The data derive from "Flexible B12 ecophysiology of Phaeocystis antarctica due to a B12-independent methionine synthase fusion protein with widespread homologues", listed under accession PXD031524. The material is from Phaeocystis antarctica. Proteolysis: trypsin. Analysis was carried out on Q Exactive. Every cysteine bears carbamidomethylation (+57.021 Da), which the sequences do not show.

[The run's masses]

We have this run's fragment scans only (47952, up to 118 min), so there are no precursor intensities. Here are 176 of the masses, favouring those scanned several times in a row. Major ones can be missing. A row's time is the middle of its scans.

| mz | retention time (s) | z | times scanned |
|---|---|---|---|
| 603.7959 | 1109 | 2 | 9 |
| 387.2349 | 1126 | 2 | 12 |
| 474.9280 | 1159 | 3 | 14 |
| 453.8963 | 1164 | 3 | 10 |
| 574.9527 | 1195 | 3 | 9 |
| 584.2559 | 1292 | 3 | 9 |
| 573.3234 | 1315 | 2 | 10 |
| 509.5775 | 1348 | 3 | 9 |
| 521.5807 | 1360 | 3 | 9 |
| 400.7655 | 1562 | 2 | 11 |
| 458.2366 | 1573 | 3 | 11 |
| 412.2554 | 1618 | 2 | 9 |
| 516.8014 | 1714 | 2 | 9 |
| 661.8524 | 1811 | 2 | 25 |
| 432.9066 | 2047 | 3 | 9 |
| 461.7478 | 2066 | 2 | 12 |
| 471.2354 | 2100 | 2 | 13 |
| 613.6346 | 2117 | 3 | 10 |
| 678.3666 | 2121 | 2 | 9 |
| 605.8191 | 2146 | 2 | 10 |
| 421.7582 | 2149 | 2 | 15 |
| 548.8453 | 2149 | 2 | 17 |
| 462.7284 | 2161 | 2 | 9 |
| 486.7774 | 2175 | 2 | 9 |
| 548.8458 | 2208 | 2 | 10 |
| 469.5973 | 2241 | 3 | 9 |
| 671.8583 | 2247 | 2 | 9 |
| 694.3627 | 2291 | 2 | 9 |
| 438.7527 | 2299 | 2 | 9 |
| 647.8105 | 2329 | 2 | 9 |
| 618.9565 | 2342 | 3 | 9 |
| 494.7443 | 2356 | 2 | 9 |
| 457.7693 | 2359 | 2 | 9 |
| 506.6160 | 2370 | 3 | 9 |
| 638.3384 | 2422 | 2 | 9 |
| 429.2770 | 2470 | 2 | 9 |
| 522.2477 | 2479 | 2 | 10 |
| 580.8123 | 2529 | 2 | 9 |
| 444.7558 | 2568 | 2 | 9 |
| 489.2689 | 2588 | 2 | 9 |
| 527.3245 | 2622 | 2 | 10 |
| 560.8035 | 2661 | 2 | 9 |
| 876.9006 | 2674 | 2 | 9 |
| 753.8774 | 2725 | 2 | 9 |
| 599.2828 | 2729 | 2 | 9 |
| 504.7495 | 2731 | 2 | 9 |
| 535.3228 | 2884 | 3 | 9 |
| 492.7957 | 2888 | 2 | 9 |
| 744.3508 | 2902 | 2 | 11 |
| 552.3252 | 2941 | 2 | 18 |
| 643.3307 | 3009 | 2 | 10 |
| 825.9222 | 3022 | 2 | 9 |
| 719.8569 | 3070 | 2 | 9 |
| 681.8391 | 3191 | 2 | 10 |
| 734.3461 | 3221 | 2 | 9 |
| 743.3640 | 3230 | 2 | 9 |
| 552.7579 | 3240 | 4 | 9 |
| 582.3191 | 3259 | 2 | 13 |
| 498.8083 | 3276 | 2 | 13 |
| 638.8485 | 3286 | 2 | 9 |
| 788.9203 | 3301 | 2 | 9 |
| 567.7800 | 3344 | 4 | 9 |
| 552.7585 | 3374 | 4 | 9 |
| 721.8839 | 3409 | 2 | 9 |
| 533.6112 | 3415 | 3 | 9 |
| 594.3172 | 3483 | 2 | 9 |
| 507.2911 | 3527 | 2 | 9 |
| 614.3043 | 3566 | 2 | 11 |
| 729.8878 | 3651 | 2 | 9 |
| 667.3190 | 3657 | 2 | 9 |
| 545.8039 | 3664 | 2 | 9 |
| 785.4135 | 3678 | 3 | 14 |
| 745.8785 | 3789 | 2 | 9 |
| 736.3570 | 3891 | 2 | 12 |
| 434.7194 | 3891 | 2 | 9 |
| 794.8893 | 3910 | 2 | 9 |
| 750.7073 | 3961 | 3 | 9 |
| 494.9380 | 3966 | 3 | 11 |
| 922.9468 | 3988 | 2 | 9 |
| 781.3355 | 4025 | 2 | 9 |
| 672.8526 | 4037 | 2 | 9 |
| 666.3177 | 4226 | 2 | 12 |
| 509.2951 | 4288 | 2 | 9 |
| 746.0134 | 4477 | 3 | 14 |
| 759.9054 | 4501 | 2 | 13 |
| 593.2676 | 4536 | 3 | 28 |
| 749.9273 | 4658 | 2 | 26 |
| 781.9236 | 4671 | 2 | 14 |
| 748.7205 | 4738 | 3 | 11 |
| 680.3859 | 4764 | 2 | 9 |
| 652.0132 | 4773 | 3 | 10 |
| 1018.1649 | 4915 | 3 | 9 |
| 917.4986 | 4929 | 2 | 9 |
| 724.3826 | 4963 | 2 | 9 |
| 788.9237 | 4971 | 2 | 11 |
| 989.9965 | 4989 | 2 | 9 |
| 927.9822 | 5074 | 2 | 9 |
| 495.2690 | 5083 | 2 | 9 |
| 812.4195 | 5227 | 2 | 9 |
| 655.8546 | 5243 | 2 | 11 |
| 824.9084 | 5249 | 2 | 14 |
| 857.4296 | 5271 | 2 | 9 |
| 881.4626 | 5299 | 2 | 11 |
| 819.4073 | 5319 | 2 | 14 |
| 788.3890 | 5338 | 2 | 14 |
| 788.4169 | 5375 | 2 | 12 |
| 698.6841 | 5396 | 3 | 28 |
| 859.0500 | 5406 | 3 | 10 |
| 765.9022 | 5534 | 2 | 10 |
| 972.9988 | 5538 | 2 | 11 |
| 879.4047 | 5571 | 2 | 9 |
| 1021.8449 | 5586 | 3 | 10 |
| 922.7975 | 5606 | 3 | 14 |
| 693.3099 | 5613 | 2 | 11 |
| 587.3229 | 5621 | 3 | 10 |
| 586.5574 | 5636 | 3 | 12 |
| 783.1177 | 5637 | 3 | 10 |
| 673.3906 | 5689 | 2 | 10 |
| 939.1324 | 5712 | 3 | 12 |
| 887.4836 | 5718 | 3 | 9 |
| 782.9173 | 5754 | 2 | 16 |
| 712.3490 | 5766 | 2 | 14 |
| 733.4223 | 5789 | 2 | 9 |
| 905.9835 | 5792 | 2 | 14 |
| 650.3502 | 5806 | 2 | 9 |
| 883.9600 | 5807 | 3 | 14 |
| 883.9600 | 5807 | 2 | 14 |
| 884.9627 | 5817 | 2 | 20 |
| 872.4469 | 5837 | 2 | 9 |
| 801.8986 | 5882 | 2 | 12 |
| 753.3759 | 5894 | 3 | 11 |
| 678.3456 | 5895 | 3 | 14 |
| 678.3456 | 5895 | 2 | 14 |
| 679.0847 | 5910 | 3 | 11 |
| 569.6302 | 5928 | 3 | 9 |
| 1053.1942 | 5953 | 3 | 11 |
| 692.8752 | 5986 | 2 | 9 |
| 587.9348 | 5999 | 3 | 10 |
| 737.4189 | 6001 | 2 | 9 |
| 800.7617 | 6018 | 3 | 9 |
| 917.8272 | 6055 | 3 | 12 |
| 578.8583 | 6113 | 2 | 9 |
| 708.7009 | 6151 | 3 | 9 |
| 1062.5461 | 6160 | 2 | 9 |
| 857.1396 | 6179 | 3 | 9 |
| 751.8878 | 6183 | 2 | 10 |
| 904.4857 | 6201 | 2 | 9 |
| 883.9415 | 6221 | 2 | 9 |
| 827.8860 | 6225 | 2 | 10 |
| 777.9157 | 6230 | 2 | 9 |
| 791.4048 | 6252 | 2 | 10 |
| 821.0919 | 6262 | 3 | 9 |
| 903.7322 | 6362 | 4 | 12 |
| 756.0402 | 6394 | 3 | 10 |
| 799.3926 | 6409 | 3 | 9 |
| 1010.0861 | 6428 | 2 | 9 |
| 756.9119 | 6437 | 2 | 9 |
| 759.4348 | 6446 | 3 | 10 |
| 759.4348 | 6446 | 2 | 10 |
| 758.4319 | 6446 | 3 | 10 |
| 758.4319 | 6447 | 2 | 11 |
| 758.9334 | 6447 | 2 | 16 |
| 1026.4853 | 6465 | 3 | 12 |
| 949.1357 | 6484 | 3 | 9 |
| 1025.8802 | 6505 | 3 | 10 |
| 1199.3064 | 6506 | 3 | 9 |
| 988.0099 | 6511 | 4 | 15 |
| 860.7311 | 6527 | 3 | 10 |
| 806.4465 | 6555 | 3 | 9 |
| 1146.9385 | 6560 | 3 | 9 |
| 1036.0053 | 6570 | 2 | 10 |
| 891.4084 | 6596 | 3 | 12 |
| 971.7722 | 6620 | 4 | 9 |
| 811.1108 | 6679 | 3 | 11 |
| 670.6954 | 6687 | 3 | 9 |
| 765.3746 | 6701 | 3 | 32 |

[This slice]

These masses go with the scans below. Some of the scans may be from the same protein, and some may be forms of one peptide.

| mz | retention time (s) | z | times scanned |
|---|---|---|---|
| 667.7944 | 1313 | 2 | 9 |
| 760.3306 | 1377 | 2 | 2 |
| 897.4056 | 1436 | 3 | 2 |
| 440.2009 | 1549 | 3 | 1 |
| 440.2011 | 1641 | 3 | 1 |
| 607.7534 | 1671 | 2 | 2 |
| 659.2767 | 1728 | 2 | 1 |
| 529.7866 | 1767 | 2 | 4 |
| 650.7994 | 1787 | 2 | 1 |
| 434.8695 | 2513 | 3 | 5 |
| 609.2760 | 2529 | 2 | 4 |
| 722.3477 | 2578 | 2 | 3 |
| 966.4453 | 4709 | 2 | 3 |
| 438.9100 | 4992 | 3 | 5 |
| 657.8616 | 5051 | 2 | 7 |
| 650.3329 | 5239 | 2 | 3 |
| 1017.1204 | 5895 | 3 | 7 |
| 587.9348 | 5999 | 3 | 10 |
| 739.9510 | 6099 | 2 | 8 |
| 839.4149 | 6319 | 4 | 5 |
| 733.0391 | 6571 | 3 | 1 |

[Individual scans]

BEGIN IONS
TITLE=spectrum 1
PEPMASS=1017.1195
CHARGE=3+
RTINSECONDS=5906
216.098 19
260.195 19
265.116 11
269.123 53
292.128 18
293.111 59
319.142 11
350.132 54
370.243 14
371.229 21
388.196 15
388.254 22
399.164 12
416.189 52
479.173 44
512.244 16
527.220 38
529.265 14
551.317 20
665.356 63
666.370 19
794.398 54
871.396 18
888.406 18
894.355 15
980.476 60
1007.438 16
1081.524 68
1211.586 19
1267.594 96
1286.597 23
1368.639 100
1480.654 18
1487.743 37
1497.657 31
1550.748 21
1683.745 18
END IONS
Top hit: ADYEPGNFLGSSQWETGETWENYQLK
Posterior probability: 99%
Protein: Uncharacterized protein (PANT1444_LOCUS1694, A0A7S0E1K9)
Labelled peaks: internal SQ (216.098) | y2 (260.195) | internal YE-CO (265.116) | internal PGN (269.123) | internal YQ (292.128) | internal YE (293.111) | b3 (350.132) | y3-H2O (370.243) | y3-NH3 (371.229) | y3 (388.254) | internal PGNF (416.189) | b4 (479.173) | y4 (551.317) | y5 (665.356) | y6 (794.398) | b8 (894.355) | y7 (980.476) | b9 (1007.438) | y8 (1081.524) | y10 (1267.594) | y11 (1368.639) | y12-NH3 (1480.654) | y13 (1683.745)

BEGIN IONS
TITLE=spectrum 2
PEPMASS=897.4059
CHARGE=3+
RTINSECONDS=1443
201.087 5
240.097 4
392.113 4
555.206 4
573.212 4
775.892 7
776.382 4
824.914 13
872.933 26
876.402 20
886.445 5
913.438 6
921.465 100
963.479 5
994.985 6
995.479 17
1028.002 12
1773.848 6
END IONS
Top hit: AEEQDEM(+15.99)PPPPARPNEPAAQSQER
Posterior probability: 90%
Protein: Protein kinase domain-containing protein (PANT1444_LOCUS2802, A0A7S0E329)
Labelled peaks: b2 (201.087) | internal DEM(+15.99) (392.113) | b5-H2O (555.206) | b5 (573.212) | y14++ (775.892) | y16++ (872.933) | y8 (886.445) | y17++ (921.465) | y18++ (994.985)

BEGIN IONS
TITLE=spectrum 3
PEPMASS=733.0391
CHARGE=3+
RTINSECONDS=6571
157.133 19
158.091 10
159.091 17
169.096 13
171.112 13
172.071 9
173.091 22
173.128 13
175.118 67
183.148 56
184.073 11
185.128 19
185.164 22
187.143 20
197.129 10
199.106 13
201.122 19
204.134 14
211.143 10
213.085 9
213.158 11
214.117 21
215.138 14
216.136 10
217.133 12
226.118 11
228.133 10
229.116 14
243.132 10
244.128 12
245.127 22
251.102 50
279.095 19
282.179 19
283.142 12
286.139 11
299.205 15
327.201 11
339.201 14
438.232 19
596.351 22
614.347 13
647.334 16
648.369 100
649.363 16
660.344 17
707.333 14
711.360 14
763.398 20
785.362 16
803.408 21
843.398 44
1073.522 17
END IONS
Top hit: VGGLIGDCAPLAYFDPLGFSK
Posterior probability: 90%
Protein: Uncharacterized protein (PANT1444_LOCUS1694, A0A7S0E1K9)
Labelled peaks: b3 (214.117) | y2-H2O (216.136) | internal GGL (228.133) | internal APL (282.179) | internal IGD (286.139) | a4 (299.205) | b4 (327.201) | y4 (438.232) | y6 (648.369) | internal PLAYFD (707.333) | y7 (763.398) | b9 (843.398) | y9 (1073.522)

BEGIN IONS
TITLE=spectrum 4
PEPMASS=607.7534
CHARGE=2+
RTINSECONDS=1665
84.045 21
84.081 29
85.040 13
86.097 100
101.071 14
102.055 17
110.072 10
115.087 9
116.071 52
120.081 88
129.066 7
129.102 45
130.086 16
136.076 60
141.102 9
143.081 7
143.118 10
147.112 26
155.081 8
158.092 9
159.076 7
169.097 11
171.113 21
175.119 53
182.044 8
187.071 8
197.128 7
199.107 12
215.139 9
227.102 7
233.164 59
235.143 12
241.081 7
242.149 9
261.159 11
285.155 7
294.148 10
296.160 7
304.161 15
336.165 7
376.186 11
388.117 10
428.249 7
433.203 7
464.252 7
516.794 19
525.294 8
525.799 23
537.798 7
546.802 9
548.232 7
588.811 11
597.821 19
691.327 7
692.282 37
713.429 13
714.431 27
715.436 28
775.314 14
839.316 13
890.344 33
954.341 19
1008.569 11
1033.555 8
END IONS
Top hit: LFDM(+15.99)GSDEER
Posterior probability: 99%
Protein: Obg-like ATPase 1 (PANT1444_LOCUS9628, A0A7S0HH91)
Labelled peaks: imm(E-H2O) (84.045) | imm(L/I) (86.097) | imm(E) (102.055) | imm(F) (120.081) | y1-NH3 (158.092) | y1 (175.119) | a2 (233.164) | b2 (261.159) | y2 (304.161) | b3 (376.186) | y3 (433.203) | y4 (548.232) | y6 (692.282) | y7-CH4SO (775.314) | y7 (839.316) | y8-CH4SO (890.344) | y8 (954.341)

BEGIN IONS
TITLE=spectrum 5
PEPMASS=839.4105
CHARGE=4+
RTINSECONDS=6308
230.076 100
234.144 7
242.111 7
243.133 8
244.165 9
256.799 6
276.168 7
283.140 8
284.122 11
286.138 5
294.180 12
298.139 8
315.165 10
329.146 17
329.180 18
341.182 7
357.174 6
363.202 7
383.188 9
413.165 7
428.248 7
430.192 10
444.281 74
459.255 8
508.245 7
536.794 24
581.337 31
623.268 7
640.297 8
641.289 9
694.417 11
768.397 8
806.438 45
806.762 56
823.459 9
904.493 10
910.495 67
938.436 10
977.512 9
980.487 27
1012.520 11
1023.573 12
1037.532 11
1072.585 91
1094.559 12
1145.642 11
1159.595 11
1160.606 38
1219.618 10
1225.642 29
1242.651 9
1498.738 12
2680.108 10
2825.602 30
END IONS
Top hit: DNVTNLVSYFKDPLSYDGTDSISEIHPSIK
Posterior probability: 90%
Protein: Photosystem II cytochrome c550 (psbV, G9FI61)
Labelled peaks: b2 (230.076) | internal EI (243.133) | internal FK (276.168) | internal NVT (315.165) | b3 (329.146) | internal TNL (329.180) | internal KDP (341.182) | b4-NH3 (413.165) | internal VTNL (428.248) | b4 (430.192) | y4 (444.281) | y5 (581.337) | b6-NH3 (640.297) | y6 (694.417) | y7-NH3 (806.438) | y7 (823.459) | y8 (910.495) | y9 (1023.573) | y11 (1225.642) | y14 (1498.738)

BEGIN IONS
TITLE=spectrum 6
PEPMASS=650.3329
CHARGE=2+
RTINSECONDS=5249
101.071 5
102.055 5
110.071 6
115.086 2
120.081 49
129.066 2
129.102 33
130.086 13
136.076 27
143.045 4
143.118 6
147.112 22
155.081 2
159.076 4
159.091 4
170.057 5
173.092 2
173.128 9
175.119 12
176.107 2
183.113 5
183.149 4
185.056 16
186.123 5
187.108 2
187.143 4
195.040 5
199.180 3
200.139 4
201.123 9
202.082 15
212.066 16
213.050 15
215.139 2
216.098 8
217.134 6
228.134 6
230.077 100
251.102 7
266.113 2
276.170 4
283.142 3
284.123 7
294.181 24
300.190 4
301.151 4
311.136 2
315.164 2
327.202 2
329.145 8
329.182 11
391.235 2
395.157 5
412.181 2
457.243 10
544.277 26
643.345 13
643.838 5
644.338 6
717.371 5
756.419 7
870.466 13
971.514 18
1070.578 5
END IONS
Top hit: DNVTNLVSYFK
Posterior probability: 99%
Protein: Photosystem II cytochrome c550 (psbV, G9FI61)
Labelled peaks: imm(F) (120.081) | y1-H2O (129.102) | y1-NH3 (130.086) | imm(Y) (136.076) | y1 (147.112) | internal VT-CO (173.128) | internal VT-H2O (183.113) | internal VS (187.108) | internal NL-CO (200.139) | internal VT (201.123) | a2 (202.082) | b2-H2O (212.066) | b2-NH3 (213.050) | internal TN (216.098) | internal NL (228.134) | b2 (230.077) | internal SY (251.102) | y2-H2O (276.170) | y2 (294.181) | internal LVS (300.190) | a3 (301.151) | b3-H2O (311.136) | internal NVT (315.164) | internal NLV (327.202) | b3 (329.145) | internal TNL (329.182) | b4-H2O (412.181) | y3 (457.243) | y4 (544.277) | y5 (643.345) | y6 (756.419) | y7 (870.466) | y8 (971.514) | y9 (1070.578)

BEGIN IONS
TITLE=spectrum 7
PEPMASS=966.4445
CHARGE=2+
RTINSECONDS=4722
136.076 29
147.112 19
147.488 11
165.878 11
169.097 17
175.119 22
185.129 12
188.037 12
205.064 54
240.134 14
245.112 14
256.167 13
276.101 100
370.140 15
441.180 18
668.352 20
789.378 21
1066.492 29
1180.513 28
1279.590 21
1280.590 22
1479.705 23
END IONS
Top hit: GM(+15.99)ALSLYNGPEDLM(+15.99)NFK
Posterior probability: 80%
Protein: UBC core domain-containing protein (PANT1444_LOCUS20587, A0A7S0I4T2), if the peptide is right
Labelled peaks: imm(Y) (136.076) | y1 (147.112) | internal AL (185.129) | b2 (205.064) | b3 (276.101) | y5 (668.352) | y9 (1066.492) | y10 (1180.513) | y11-CH4SO (1279.590) | y11-CH4SO 13C (1280.590) | y13-CH4SO (1479.705)

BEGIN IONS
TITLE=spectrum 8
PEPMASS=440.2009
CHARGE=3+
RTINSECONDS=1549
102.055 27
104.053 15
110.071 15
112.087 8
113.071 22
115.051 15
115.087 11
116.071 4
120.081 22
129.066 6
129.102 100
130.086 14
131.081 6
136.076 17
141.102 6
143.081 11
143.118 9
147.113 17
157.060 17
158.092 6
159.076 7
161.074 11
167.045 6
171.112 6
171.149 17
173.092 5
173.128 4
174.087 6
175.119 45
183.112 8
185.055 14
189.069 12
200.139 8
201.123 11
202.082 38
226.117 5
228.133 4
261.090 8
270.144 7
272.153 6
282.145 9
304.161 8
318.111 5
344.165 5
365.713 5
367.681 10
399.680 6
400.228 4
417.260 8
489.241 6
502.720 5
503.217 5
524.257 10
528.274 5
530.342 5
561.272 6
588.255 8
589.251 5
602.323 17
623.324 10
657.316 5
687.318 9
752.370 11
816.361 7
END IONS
Top hit: SNLGMEVM(+15.99)HER
Posterior probability: 99%
Protein: Photosystem II protein D1 (psbA, G9FI60)
Labelled peaks: imm(E) (102.055) | imm(M) (104.053) | imm(H) (110.071) | imm(R-NH3) (112.087) | y1-NH3 (158.092) | a2 (174.087) | y1 (175.119) | b2-NH3 (185.055) | b2 (202.082) | y2 (304.161) | internal GME (318.111) | y5++ (344.165) | y6-H2O++ (399.680) | y8++ (502.720) | y8++ 13C (503.217) | y4-CH4SO (524.257) | y4 (588.255) | y5-CH4SO (623.324) | y5 (687.318) | y6-CH4SO (752.370) | y6 (816.361)

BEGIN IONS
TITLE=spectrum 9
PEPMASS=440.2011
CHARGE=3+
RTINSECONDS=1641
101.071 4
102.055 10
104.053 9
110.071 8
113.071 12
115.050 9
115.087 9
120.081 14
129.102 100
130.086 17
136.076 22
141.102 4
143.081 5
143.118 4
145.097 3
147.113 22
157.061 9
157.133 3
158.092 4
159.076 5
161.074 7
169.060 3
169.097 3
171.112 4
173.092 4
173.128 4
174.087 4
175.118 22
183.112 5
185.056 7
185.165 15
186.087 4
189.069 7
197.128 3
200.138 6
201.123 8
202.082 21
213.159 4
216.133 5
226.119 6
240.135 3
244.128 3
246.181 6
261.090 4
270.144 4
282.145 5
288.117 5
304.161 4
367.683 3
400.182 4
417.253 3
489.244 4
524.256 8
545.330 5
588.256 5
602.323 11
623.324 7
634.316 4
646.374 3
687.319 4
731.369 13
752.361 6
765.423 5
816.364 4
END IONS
The same precursor as scan 8, but 2 min later. Shared peaks include scan 8's b2, y1, y2, y4, y5 and y6.
Top hit: SNLGMEVM(+15.99)HER
Posterior probability: 99%
Protein: Photosystem II protein D1 (psbA, G9FI60)
Labelled peaks: imm(E) (102.055) | imm(M) (104.053) | imm(H) (110.071) | y1-NH3 (158.092) | a2 (174.087) | y1 (175.118) | b2-NH3 (185.056) | b2 (202.082) | y2 (304.161) | y4-CH4SO (524.256) | y4 (588.256) | y5-CH4SO (623.324) | y5 (687.319) | y6 (816.364)

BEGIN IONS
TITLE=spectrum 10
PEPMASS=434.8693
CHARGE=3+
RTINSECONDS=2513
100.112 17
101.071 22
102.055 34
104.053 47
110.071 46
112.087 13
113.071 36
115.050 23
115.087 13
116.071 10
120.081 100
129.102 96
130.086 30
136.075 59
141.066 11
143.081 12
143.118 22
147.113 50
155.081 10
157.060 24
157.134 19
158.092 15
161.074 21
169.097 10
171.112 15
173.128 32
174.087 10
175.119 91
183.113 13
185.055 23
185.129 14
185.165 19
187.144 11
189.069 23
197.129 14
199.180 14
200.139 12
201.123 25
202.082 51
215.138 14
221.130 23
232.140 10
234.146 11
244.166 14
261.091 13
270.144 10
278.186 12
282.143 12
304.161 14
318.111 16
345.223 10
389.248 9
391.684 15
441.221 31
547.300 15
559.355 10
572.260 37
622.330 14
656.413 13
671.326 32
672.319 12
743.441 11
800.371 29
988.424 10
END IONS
Against scan 8, the neutral mass is about 15.99 Da lighter. The peaks in common include scan 8's b2, y1 and y2. Shifted by that mass: scan 8's y4 to 572.260, y5 to 671.326, y6 to 800.371.
Top hit: SNLGMEVMHER
Posterior probability: 99%
Protein: Photosystem II protein D1 (psbA, G9FI60)
Labelled peaks: imm(E) (102.055) | imm(M) (104.053) | imm(H) (110.071) | imm(R-NH3) (112.087) | y1-NH3 (158.092) | a2 (174.087) | y1 (175.119) | b2-NH3 (185.055) | b2 (202.082) | y2 (304.161) | internal GME (318.111) | y6-H2O++ (391.684) | y3 (441.221) | y4 (572.260) | y5 (671.326) | y6 (800.371) | y8 (988.424)

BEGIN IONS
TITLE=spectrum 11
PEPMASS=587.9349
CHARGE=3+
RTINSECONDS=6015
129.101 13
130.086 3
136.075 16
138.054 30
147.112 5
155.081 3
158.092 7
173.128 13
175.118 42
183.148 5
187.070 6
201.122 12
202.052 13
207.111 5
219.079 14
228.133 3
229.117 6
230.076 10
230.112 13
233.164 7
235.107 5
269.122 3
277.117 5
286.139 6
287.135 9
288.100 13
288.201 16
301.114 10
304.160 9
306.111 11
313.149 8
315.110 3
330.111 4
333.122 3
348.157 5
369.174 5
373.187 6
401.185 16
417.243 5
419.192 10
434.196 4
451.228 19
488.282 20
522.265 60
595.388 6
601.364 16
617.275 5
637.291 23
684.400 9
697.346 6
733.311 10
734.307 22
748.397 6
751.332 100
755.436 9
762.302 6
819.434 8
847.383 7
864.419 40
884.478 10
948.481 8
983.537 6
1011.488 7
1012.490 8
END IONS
Top hit: no confident match

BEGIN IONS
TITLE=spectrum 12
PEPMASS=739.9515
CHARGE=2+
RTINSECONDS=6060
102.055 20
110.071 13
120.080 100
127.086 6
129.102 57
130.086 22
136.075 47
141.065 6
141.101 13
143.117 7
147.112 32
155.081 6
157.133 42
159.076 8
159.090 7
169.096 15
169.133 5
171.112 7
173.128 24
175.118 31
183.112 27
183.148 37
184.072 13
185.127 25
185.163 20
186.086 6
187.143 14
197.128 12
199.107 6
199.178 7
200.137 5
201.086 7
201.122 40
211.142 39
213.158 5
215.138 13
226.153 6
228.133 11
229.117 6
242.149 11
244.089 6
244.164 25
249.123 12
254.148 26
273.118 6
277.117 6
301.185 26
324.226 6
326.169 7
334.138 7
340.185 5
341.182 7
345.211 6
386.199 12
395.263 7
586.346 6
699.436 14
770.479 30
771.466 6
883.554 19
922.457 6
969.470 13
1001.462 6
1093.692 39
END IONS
Top hit: LSANPLLAIIQTPK
Posterior probability: 99%
Protein: Uncharacterized protein (PANT1444_LOCUS1694, A0A7S0E1K9)
Labelled peaks: y1-H2O (129.102) | y1-NH3 (130.086) | y1 (147.112) | a2 (173.128) | b2-H2O (183.112) | b2 (201.122) | y2-H2O (226.153) | y2 (244.164) | b3-H2O (254.148) | internal SAN (273.118) | internal PLL (324.226) | y3 (345.211) | b4 (386.199) | internal PLLA (395.263) | y5 (586.346) | y6 (699.436) | y7 (770.479) | y8 (883.554) | y10 (1093.692)

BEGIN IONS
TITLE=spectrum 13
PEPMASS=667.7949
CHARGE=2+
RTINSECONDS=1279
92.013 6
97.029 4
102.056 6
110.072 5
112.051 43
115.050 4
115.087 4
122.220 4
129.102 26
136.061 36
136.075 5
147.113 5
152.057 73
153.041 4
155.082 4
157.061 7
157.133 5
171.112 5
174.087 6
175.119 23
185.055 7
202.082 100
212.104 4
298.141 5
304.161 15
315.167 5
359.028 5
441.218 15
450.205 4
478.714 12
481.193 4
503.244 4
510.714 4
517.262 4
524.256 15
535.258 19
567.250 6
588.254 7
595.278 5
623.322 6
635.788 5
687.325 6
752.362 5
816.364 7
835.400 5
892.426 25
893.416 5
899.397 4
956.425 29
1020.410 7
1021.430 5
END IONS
Compared with scan 9, the neutral mass is about 15.99 Da heavier. Recurring here: that scan's b2, y1, y2, y4, y5 and y6.
Top hit: SNLGM(+15.99)EVM(+15.99)HER
Posterior probability: 99%
Protein: Photosystem II protein D1 (psbA, G9FI60)
Labelled peaks: imm(E) (102.056) | imm(H) (110.072) | a2 (174.087) | y1 (175.119) | b2-NH3 (185.055) | b2 (202.082) | b3-NH3 (298.141) | y2 (304.161) | b3 (315.167) | y3 (441.218) | y8-CH4SO++ (478.714) | y8++ (510.714) | y4-CH4SO (524.256) | y9-CH4SO++ (535.258) | y9++ (567.250) | y4 (588.254) | y5-CH4SO (623.322) | y5 (687.325) | y6-CH4SO (752.362) | y6 (816.364) | y7-CH4SO (899.397) | y8-CH4SO (956.425) | y8 (1020.410)

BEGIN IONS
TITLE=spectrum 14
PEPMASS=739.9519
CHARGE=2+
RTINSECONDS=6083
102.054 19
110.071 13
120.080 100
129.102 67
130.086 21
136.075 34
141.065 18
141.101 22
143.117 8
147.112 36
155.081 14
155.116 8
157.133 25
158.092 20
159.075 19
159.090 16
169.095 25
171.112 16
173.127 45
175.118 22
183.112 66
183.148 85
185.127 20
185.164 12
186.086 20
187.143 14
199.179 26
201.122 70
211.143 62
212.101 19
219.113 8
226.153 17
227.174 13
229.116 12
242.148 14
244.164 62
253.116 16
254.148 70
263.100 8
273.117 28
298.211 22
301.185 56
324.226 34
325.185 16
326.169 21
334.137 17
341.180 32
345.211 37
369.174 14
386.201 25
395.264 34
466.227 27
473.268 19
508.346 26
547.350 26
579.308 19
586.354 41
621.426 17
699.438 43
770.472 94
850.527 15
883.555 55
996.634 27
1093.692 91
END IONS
The same precursor as scan 12 and at about the same time. Shared peaks include scan 12's y1, y2, y3, y5, y6, y7, y8 and y10.
Top hit: LSANPLLAIIQTPK
Posterior probability: 99%
Protein: Uncharacterized protein (PANT1444_LOCUS1694, A0A7S0E1K9)
Labelled peaks: y1-H2O (129.102) | y1-NH3 (130.086) | internal SA-H2O (141.065) | y1 (147.112) | internal LA-CO (157.133) | internal AN-CO (158.092) | internal SA (159.075) | a2 (173.127) | b2-H2O (183.112) | internal PL-CO (183.148) | internal LA (185.127) | internal AN (186.086) | internal LL-CO (199.179) | b2 (201.122) | internal PL (211.143) | internal NP (212.101) | y2-H2O (226.153) | internal LL (227.174) | internal IQ (242.148) | y2 (244.164) | b3-H2O (254.148) | internal SAN (273.117) | internal LLA (298.211) | internal PLL (324.226) | internal NPL (325.185) | y3 (345.211) | b4-NH3 (369.174) | b4 (386.201) | internal PLLA (395.264) | b5-NH3 (466.227) | y4 (473.268) | internal PLLAI (508.346) | y10++ (547.350) | b6-NH3 (579.308) | y5 (586.354) | internal PLLAII (621.426) | y6 (699.438) | y7 (770.472) | y8 (883.555) | y9 (996.634) | y10 (1093.692)

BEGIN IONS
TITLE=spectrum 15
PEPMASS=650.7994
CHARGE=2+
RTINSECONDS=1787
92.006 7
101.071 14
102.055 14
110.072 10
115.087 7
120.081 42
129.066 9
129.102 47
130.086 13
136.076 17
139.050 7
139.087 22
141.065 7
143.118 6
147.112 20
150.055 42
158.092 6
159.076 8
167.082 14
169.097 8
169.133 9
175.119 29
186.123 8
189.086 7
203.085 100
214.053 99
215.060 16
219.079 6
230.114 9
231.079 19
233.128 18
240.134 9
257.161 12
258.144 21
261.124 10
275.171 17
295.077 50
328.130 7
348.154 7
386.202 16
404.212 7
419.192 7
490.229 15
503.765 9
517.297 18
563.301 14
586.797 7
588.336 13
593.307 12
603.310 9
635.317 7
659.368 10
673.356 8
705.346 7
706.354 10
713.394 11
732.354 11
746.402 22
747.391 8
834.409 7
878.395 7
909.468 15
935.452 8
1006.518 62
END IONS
Top hit: M(+15.99)M(+15.99)PYSAALEQK
Posterior probability: 99%
Protein: Obg-like ATPase 1 (PANT1444_LOCUS9628, A0A7S0HH91)
Labelled peaks: imm(Q) (101.071) | imm(E) (102.055) | y1-H2O (129.102) | y1-NH3 (130.086) | imm(Y) (136.076) | y1 (147.112) | internal SAA (230.114) | b2-CH4SO (231.079) | y2-H2O (257.161) | y2-NH3 (258.144) | y2 (275.171) | b2 (295.077) | b3-CH4SO (328.130) | internal PYS (348.154) | y3-H2O (386.202) | y3 (404.212) | internal PYSA (419.192) | internal PYSAA (490.229) | y9++ (503.765) | y4 (517.297) | y5 (588.336) | internal PYSAAL (603.310) | y6 (659.368) | y7 (746.402) | y8 (909.468) | y9 (1006.518)

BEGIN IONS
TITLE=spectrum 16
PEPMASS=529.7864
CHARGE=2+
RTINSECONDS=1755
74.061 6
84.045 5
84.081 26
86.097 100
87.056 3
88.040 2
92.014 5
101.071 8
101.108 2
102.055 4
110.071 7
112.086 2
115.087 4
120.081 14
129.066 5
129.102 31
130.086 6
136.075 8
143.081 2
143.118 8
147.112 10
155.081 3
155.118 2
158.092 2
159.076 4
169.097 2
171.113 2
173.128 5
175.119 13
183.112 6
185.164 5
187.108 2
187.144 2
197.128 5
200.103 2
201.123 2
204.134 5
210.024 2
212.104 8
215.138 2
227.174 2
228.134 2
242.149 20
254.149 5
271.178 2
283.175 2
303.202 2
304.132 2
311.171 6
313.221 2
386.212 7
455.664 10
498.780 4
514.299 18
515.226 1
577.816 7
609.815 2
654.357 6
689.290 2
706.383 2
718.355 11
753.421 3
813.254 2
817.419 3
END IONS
Top hit: AGLVGM(+15.99)PNVGK
Posterior probability: 99%
Protein: Obg-like ATPase 1 (PANT1444_LOCUS9628, A0A7S0HH91)
Labelled peaks: imm(K-NH3) (84.081) | imm(L/I) (86.097) | imm(N) (87.056) | a2 (101.071) | imm(K) (101.108) | b2 (129.066) | y1-H2O (129.102) | y1-NH3 (130.086) | internal GL-CO (143.118) | y1 (147.112) | internal GL (171.113) | y2-NH3 (187.108) | y2 (204.134) | internal PN (212.104) | b3 (242.149) | y3 (303.202) | internal VGM(+15.99) (304.132) | internal PNV (311.171) | y5 (514.299) | y7-CH4SO (654.357) | y7 (718.355) | y8-CH4SO (753.421) | y8 (817.419)

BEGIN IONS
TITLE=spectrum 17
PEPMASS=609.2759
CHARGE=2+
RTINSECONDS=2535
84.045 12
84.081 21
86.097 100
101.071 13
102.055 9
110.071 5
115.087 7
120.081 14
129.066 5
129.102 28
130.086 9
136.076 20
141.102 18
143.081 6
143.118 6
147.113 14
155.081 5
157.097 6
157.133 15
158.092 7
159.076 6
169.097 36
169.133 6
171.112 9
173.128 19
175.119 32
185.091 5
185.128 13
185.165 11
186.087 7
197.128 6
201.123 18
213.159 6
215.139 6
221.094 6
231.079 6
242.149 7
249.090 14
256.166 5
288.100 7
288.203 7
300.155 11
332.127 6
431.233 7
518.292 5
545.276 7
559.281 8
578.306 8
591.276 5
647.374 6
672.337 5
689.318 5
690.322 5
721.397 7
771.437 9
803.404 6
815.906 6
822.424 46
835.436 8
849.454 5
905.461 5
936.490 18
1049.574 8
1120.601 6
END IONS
Top hit: M(+15.99)TM(+15.99)PFFANAR
Posterior probability: 99%
Protein: CbbX AAA lid domain-containing protein (PANT1444_LOCUS16955, A0A7S0F562)
Labelled peaks: imm(F) (120.081) | y1-NH3 (158.092) | y1 (175.119) | b2-CH4SO (185.091) | a2 (221.094) | b2-H2O (231.079) | b2 (249.090) | b3-CH4SO (332.127) | y4 (431.233) | y5 (578.306) | y7 (822.424) | y8-CH4SO (905.461)

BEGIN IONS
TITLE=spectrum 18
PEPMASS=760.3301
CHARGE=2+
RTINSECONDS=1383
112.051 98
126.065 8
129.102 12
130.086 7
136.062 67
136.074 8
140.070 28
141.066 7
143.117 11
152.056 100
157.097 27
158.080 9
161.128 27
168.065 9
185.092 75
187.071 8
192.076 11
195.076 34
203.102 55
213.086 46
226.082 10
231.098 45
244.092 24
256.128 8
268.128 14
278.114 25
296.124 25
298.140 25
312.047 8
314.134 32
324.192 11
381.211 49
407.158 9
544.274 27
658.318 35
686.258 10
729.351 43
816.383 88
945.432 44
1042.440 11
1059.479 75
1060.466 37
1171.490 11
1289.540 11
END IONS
Top hit: unidentified

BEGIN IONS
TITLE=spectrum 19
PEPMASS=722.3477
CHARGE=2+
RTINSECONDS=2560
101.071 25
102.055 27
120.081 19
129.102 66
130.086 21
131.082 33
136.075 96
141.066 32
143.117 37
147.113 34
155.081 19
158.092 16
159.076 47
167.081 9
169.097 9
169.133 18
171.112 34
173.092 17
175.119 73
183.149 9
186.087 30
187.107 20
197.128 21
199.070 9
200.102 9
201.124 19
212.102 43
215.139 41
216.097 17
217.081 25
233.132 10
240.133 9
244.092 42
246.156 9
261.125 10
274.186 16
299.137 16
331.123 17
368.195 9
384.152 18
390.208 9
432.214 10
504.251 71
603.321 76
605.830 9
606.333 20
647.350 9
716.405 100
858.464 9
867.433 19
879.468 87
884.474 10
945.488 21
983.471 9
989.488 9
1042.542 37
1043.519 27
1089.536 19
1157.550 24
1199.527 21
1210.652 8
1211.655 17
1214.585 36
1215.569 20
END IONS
Top hit: ASAGDYYLVNTNR
Posterior probability: 99%
Protein: Uncharacterized protein (PANT1444_LOCUS7920, A0A7S0HF62)
Labelled peaks: a2 (131.082) | imm(Y) (136.075) | b2-H2O (141.066) | y1-NH3 (158.092) | b2 (159.076) | y1 (175.119) | b3-H2O (212.102) | internal NT (216.097) | internal AGD (244.092) | internal SAGD (331.123) | b5-H2O (384.152) | y3 (390.208) | y4 (504.251) | y5 (603.321) | y6 (716.405) | y7 (879.468) | y9 (1157.550) | y10 (1214.585)

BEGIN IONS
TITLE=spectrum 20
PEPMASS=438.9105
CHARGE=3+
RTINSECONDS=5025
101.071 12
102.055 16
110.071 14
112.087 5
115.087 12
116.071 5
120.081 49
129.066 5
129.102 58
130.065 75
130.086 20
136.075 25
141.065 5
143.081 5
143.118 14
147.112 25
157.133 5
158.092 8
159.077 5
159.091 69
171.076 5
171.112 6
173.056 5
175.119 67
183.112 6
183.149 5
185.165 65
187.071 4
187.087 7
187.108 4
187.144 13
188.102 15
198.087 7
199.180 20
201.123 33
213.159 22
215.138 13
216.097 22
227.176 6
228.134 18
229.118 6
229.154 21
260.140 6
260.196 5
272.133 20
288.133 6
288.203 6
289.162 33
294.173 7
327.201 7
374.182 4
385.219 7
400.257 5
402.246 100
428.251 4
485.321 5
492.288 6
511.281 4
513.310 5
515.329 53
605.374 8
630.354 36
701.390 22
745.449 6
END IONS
Top hit: VINTWADILNR
Posterior probability: 99%
Protein: Photosystem II protein D1 (psbA, G9FI60)
Labelled peaks: imm(R-NH3) (112.087) | y1-NH3 (158.092) | internal AD-CO (159.077) | imm(W) (159.091) | y1 (175.119) | a2 (185.165) | internal AD (187.071) | internal NT-CO (188.102) | internal NT-H2O (198.087) | internal IL-CO (199.180) | internal DI-CO (201.123) | b2 (213.159) | internal NT (216.097) | internal IL (227.176) | internal IN (228.134) | internal DI (229.118) | internal TW-CO (260.140) | y2-NH3 (272.133) | internal TW (288.133) | y2 (289.162) | b3 (327.201) | y3-NH3 (385.219) | a4 (400.257) | y3 (402.246) | b4 (428.251) | y4 (515.329) | y5 (630.354) | y6 (701.390)

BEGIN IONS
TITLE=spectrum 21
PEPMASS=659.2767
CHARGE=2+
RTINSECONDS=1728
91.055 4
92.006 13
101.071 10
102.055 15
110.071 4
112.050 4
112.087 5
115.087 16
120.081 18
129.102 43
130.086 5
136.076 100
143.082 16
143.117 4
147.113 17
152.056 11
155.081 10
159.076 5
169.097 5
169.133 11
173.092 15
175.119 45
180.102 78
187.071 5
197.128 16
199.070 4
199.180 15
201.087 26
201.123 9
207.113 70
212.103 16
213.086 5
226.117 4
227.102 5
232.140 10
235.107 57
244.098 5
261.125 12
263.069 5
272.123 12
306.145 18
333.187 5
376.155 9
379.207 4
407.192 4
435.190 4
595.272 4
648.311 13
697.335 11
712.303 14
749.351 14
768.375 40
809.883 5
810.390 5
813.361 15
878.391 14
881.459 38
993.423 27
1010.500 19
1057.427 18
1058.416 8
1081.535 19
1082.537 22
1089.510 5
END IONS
Top hit: LM(+15.99)DETGM(+15.99)EFGR
Posterior probability: 90%
Protein: PUA domain-containing protein (PANT1444_LOCUS13896, A0A7S0HN47)
Labelled peaks: imm(E) (102.055) | imm(R-NH3) (112.087) | imm(F) (120.081) | y1 (175.119) | b2-CH4SO (197.128) | y2 (232.140) | b2 (261.125) | b3 (376.155) | y3 (379.207) | y6-CH4SO (648.311) | y6 (712.303) | y7-CH4SO (749.351) | y7 (813.361) | y9-CH4SO (993.423) | y9 (1057.427)

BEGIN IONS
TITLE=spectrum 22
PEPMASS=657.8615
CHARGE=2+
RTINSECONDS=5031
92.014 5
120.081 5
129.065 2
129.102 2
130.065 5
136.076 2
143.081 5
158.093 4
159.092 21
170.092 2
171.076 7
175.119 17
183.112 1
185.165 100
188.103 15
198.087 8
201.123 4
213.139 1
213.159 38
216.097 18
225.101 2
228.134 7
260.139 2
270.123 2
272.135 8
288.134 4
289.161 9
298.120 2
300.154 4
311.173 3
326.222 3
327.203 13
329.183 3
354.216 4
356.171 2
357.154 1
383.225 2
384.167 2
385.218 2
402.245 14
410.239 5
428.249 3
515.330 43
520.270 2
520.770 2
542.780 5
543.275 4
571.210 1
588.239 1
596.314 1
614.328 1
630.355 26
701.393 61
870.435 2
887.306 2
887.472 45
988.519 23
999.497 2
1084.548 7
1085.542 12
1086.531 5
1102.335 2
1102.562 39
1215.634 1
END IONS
Same neutral mass as scan 20, at another charge and at about the same time. Shared peaks include that scan's b3, b4, y1, y2, y3, y4, y5 and y6.
Top hit: VINTWADILNR
Posterior probability: 99%
Protein: Photosystem II protein D1 (psbA, G9FI60)
Labelled peaks: y1-NH3 (158.093) | imm(W) (159.092) | y1 (175.119) | a2 (185.165) | internal NT-CO (188.103) | internal NT-H2O (198.087) | b2 (213.159) | internal NT (216.097) | internal IN (228.134) | internal TW-CO (260.139) | internal TW-H2O (270.123) | y2-NH3 (272.135) | internal TW (288.134) | y2 (289.161) | internal ADI (300.154) | internal INT-H2O (311.173) | b3 (327.203) | internal INT (329.183) | y3-NH3 (385.218) | y3 (402.245) | b4-H2O (410.239) | b4 (428.249) | y4 (515.330) | y9-H2O++ (542.780) | y9-NH3++ (543.275) | b5-H2O (596.314) | b5 (614.328) | y5 (630.355) | y6 (701.393) | y7 (887.472) | y8 (988.519) | y9-H2O (1084.548) | y9-NH3 (1085.542) | y9 (1102.562)

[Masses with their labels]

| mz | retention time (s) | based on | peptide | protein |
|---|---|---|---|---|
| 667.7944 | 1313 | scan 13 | SNLGM(+15.99)EVM(+15.99)HER | psbA |
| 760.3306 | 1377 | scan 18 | unlabelled | - |
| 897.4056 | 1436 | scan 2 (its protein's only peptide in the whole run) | AEEQDEM(+15.99)PPPPARPNEPAAQSQER | Protein kinase domain-containing protein (A0A7S0E329) (rests on one peptide) |
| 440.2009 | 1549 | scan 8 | SNLGMEVM(+15.99)HER | psbA |
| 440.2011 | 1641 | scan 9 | SNLGMEVM(+15.99)HER | psbA |
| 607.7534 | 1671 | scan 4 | LFDM(+15.99)GSDEER | Obg-like ATPase 1 (A0A7S0HH91) |
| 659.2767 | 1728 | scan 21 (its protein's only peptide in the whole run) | LM(+15.99)DETGM(+15.99)EFGR | PUA domain-containing protein (A0A7S0HN47) (rests on one peptide) |
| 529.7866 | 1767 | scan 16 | AGLVGM(+15.99)PNVGK | Obg-like ATPase 1 (A0A7S0HH91) |
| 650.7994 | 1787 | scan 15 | M(+15.99)M(+15.99)PYSAALEQK | Obg-like ATPase 1 (A0A7S0HH91) |
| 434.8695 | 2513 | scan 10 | SNLGMEVMHER | psbA |
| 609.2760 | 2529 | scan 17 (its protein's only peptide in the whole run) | M(+15.99)TM(+15.99)PFFANAR | CbbX AAA lid domain-containing protein (A0A7S0F562) (rests on one peptide) |
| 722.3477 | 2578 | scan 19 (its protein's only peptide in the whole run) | ASAGDYYLVNTNR | Uncharacterized protein (A0A7S0HF62) (rests on one peptide) |
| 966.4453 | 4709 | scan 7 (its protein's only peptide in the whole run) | GM(+15.99)ALSLYNGPEDLM(+15.99)NFK (uncertain) | UBC core domain-containing protein (A0A7S0I4T2), if the peptide is right (rests on one peptide) |
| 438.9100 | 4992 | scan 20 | VINTWADILNR | psbA |
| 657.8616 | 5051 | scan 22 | VINTWADILNR | psbA |
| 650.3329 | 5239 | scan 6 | DNVTNLVSYFK | psbV |
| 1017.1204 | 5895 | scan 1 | ADYEPGNFLGSSQWETGETWENYQLK | Uncharacterized protein (A0A7S0E1K9) |
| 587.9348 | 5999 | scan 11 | unlabelled | - |
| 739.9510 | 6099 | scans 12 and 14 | LSANPLLAIIQTPK | Uncharacterized protein (A0A7S0E1K9) |
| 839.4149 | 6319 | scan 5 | DNVTNLVSYFKDPLSYDGTDSISEIHPSIK | psbV |
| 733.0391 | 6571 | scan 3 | VGGLIGDCAPLAYFDPLGFSK | Uncharacterized protein (A0A7S0E1K9) |

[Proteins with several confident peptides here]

- Scans 1, 3, 12 and 14: 3 peptides of Uncharacterized protein (PANT1444_LOCUS1694, A0A7S0E1K9). These scans cover residues 31-51, 93-106 and 130-155 of its 192 residues.
- Scans 4, 15 and 16: 3 peptides of Obg-like ATPase 1 (PANT1444_LOCUS9628, A0A7S0HH91). These scans cover residues 24-34 and 263-283 of its 406 residues.
- Scans 5 and 6: 2 peptides of Photosystem II cytochrome c550 (psbV, G9FI61). These scans cover residues 93-122 of its 163 residues.
- Scans 8, 9, 10, 13, 20 and 22: 2 peptides of Photosystem II protein D1 (psbA, G9FI60). These scans cover residues 313-334 of its 360 residues.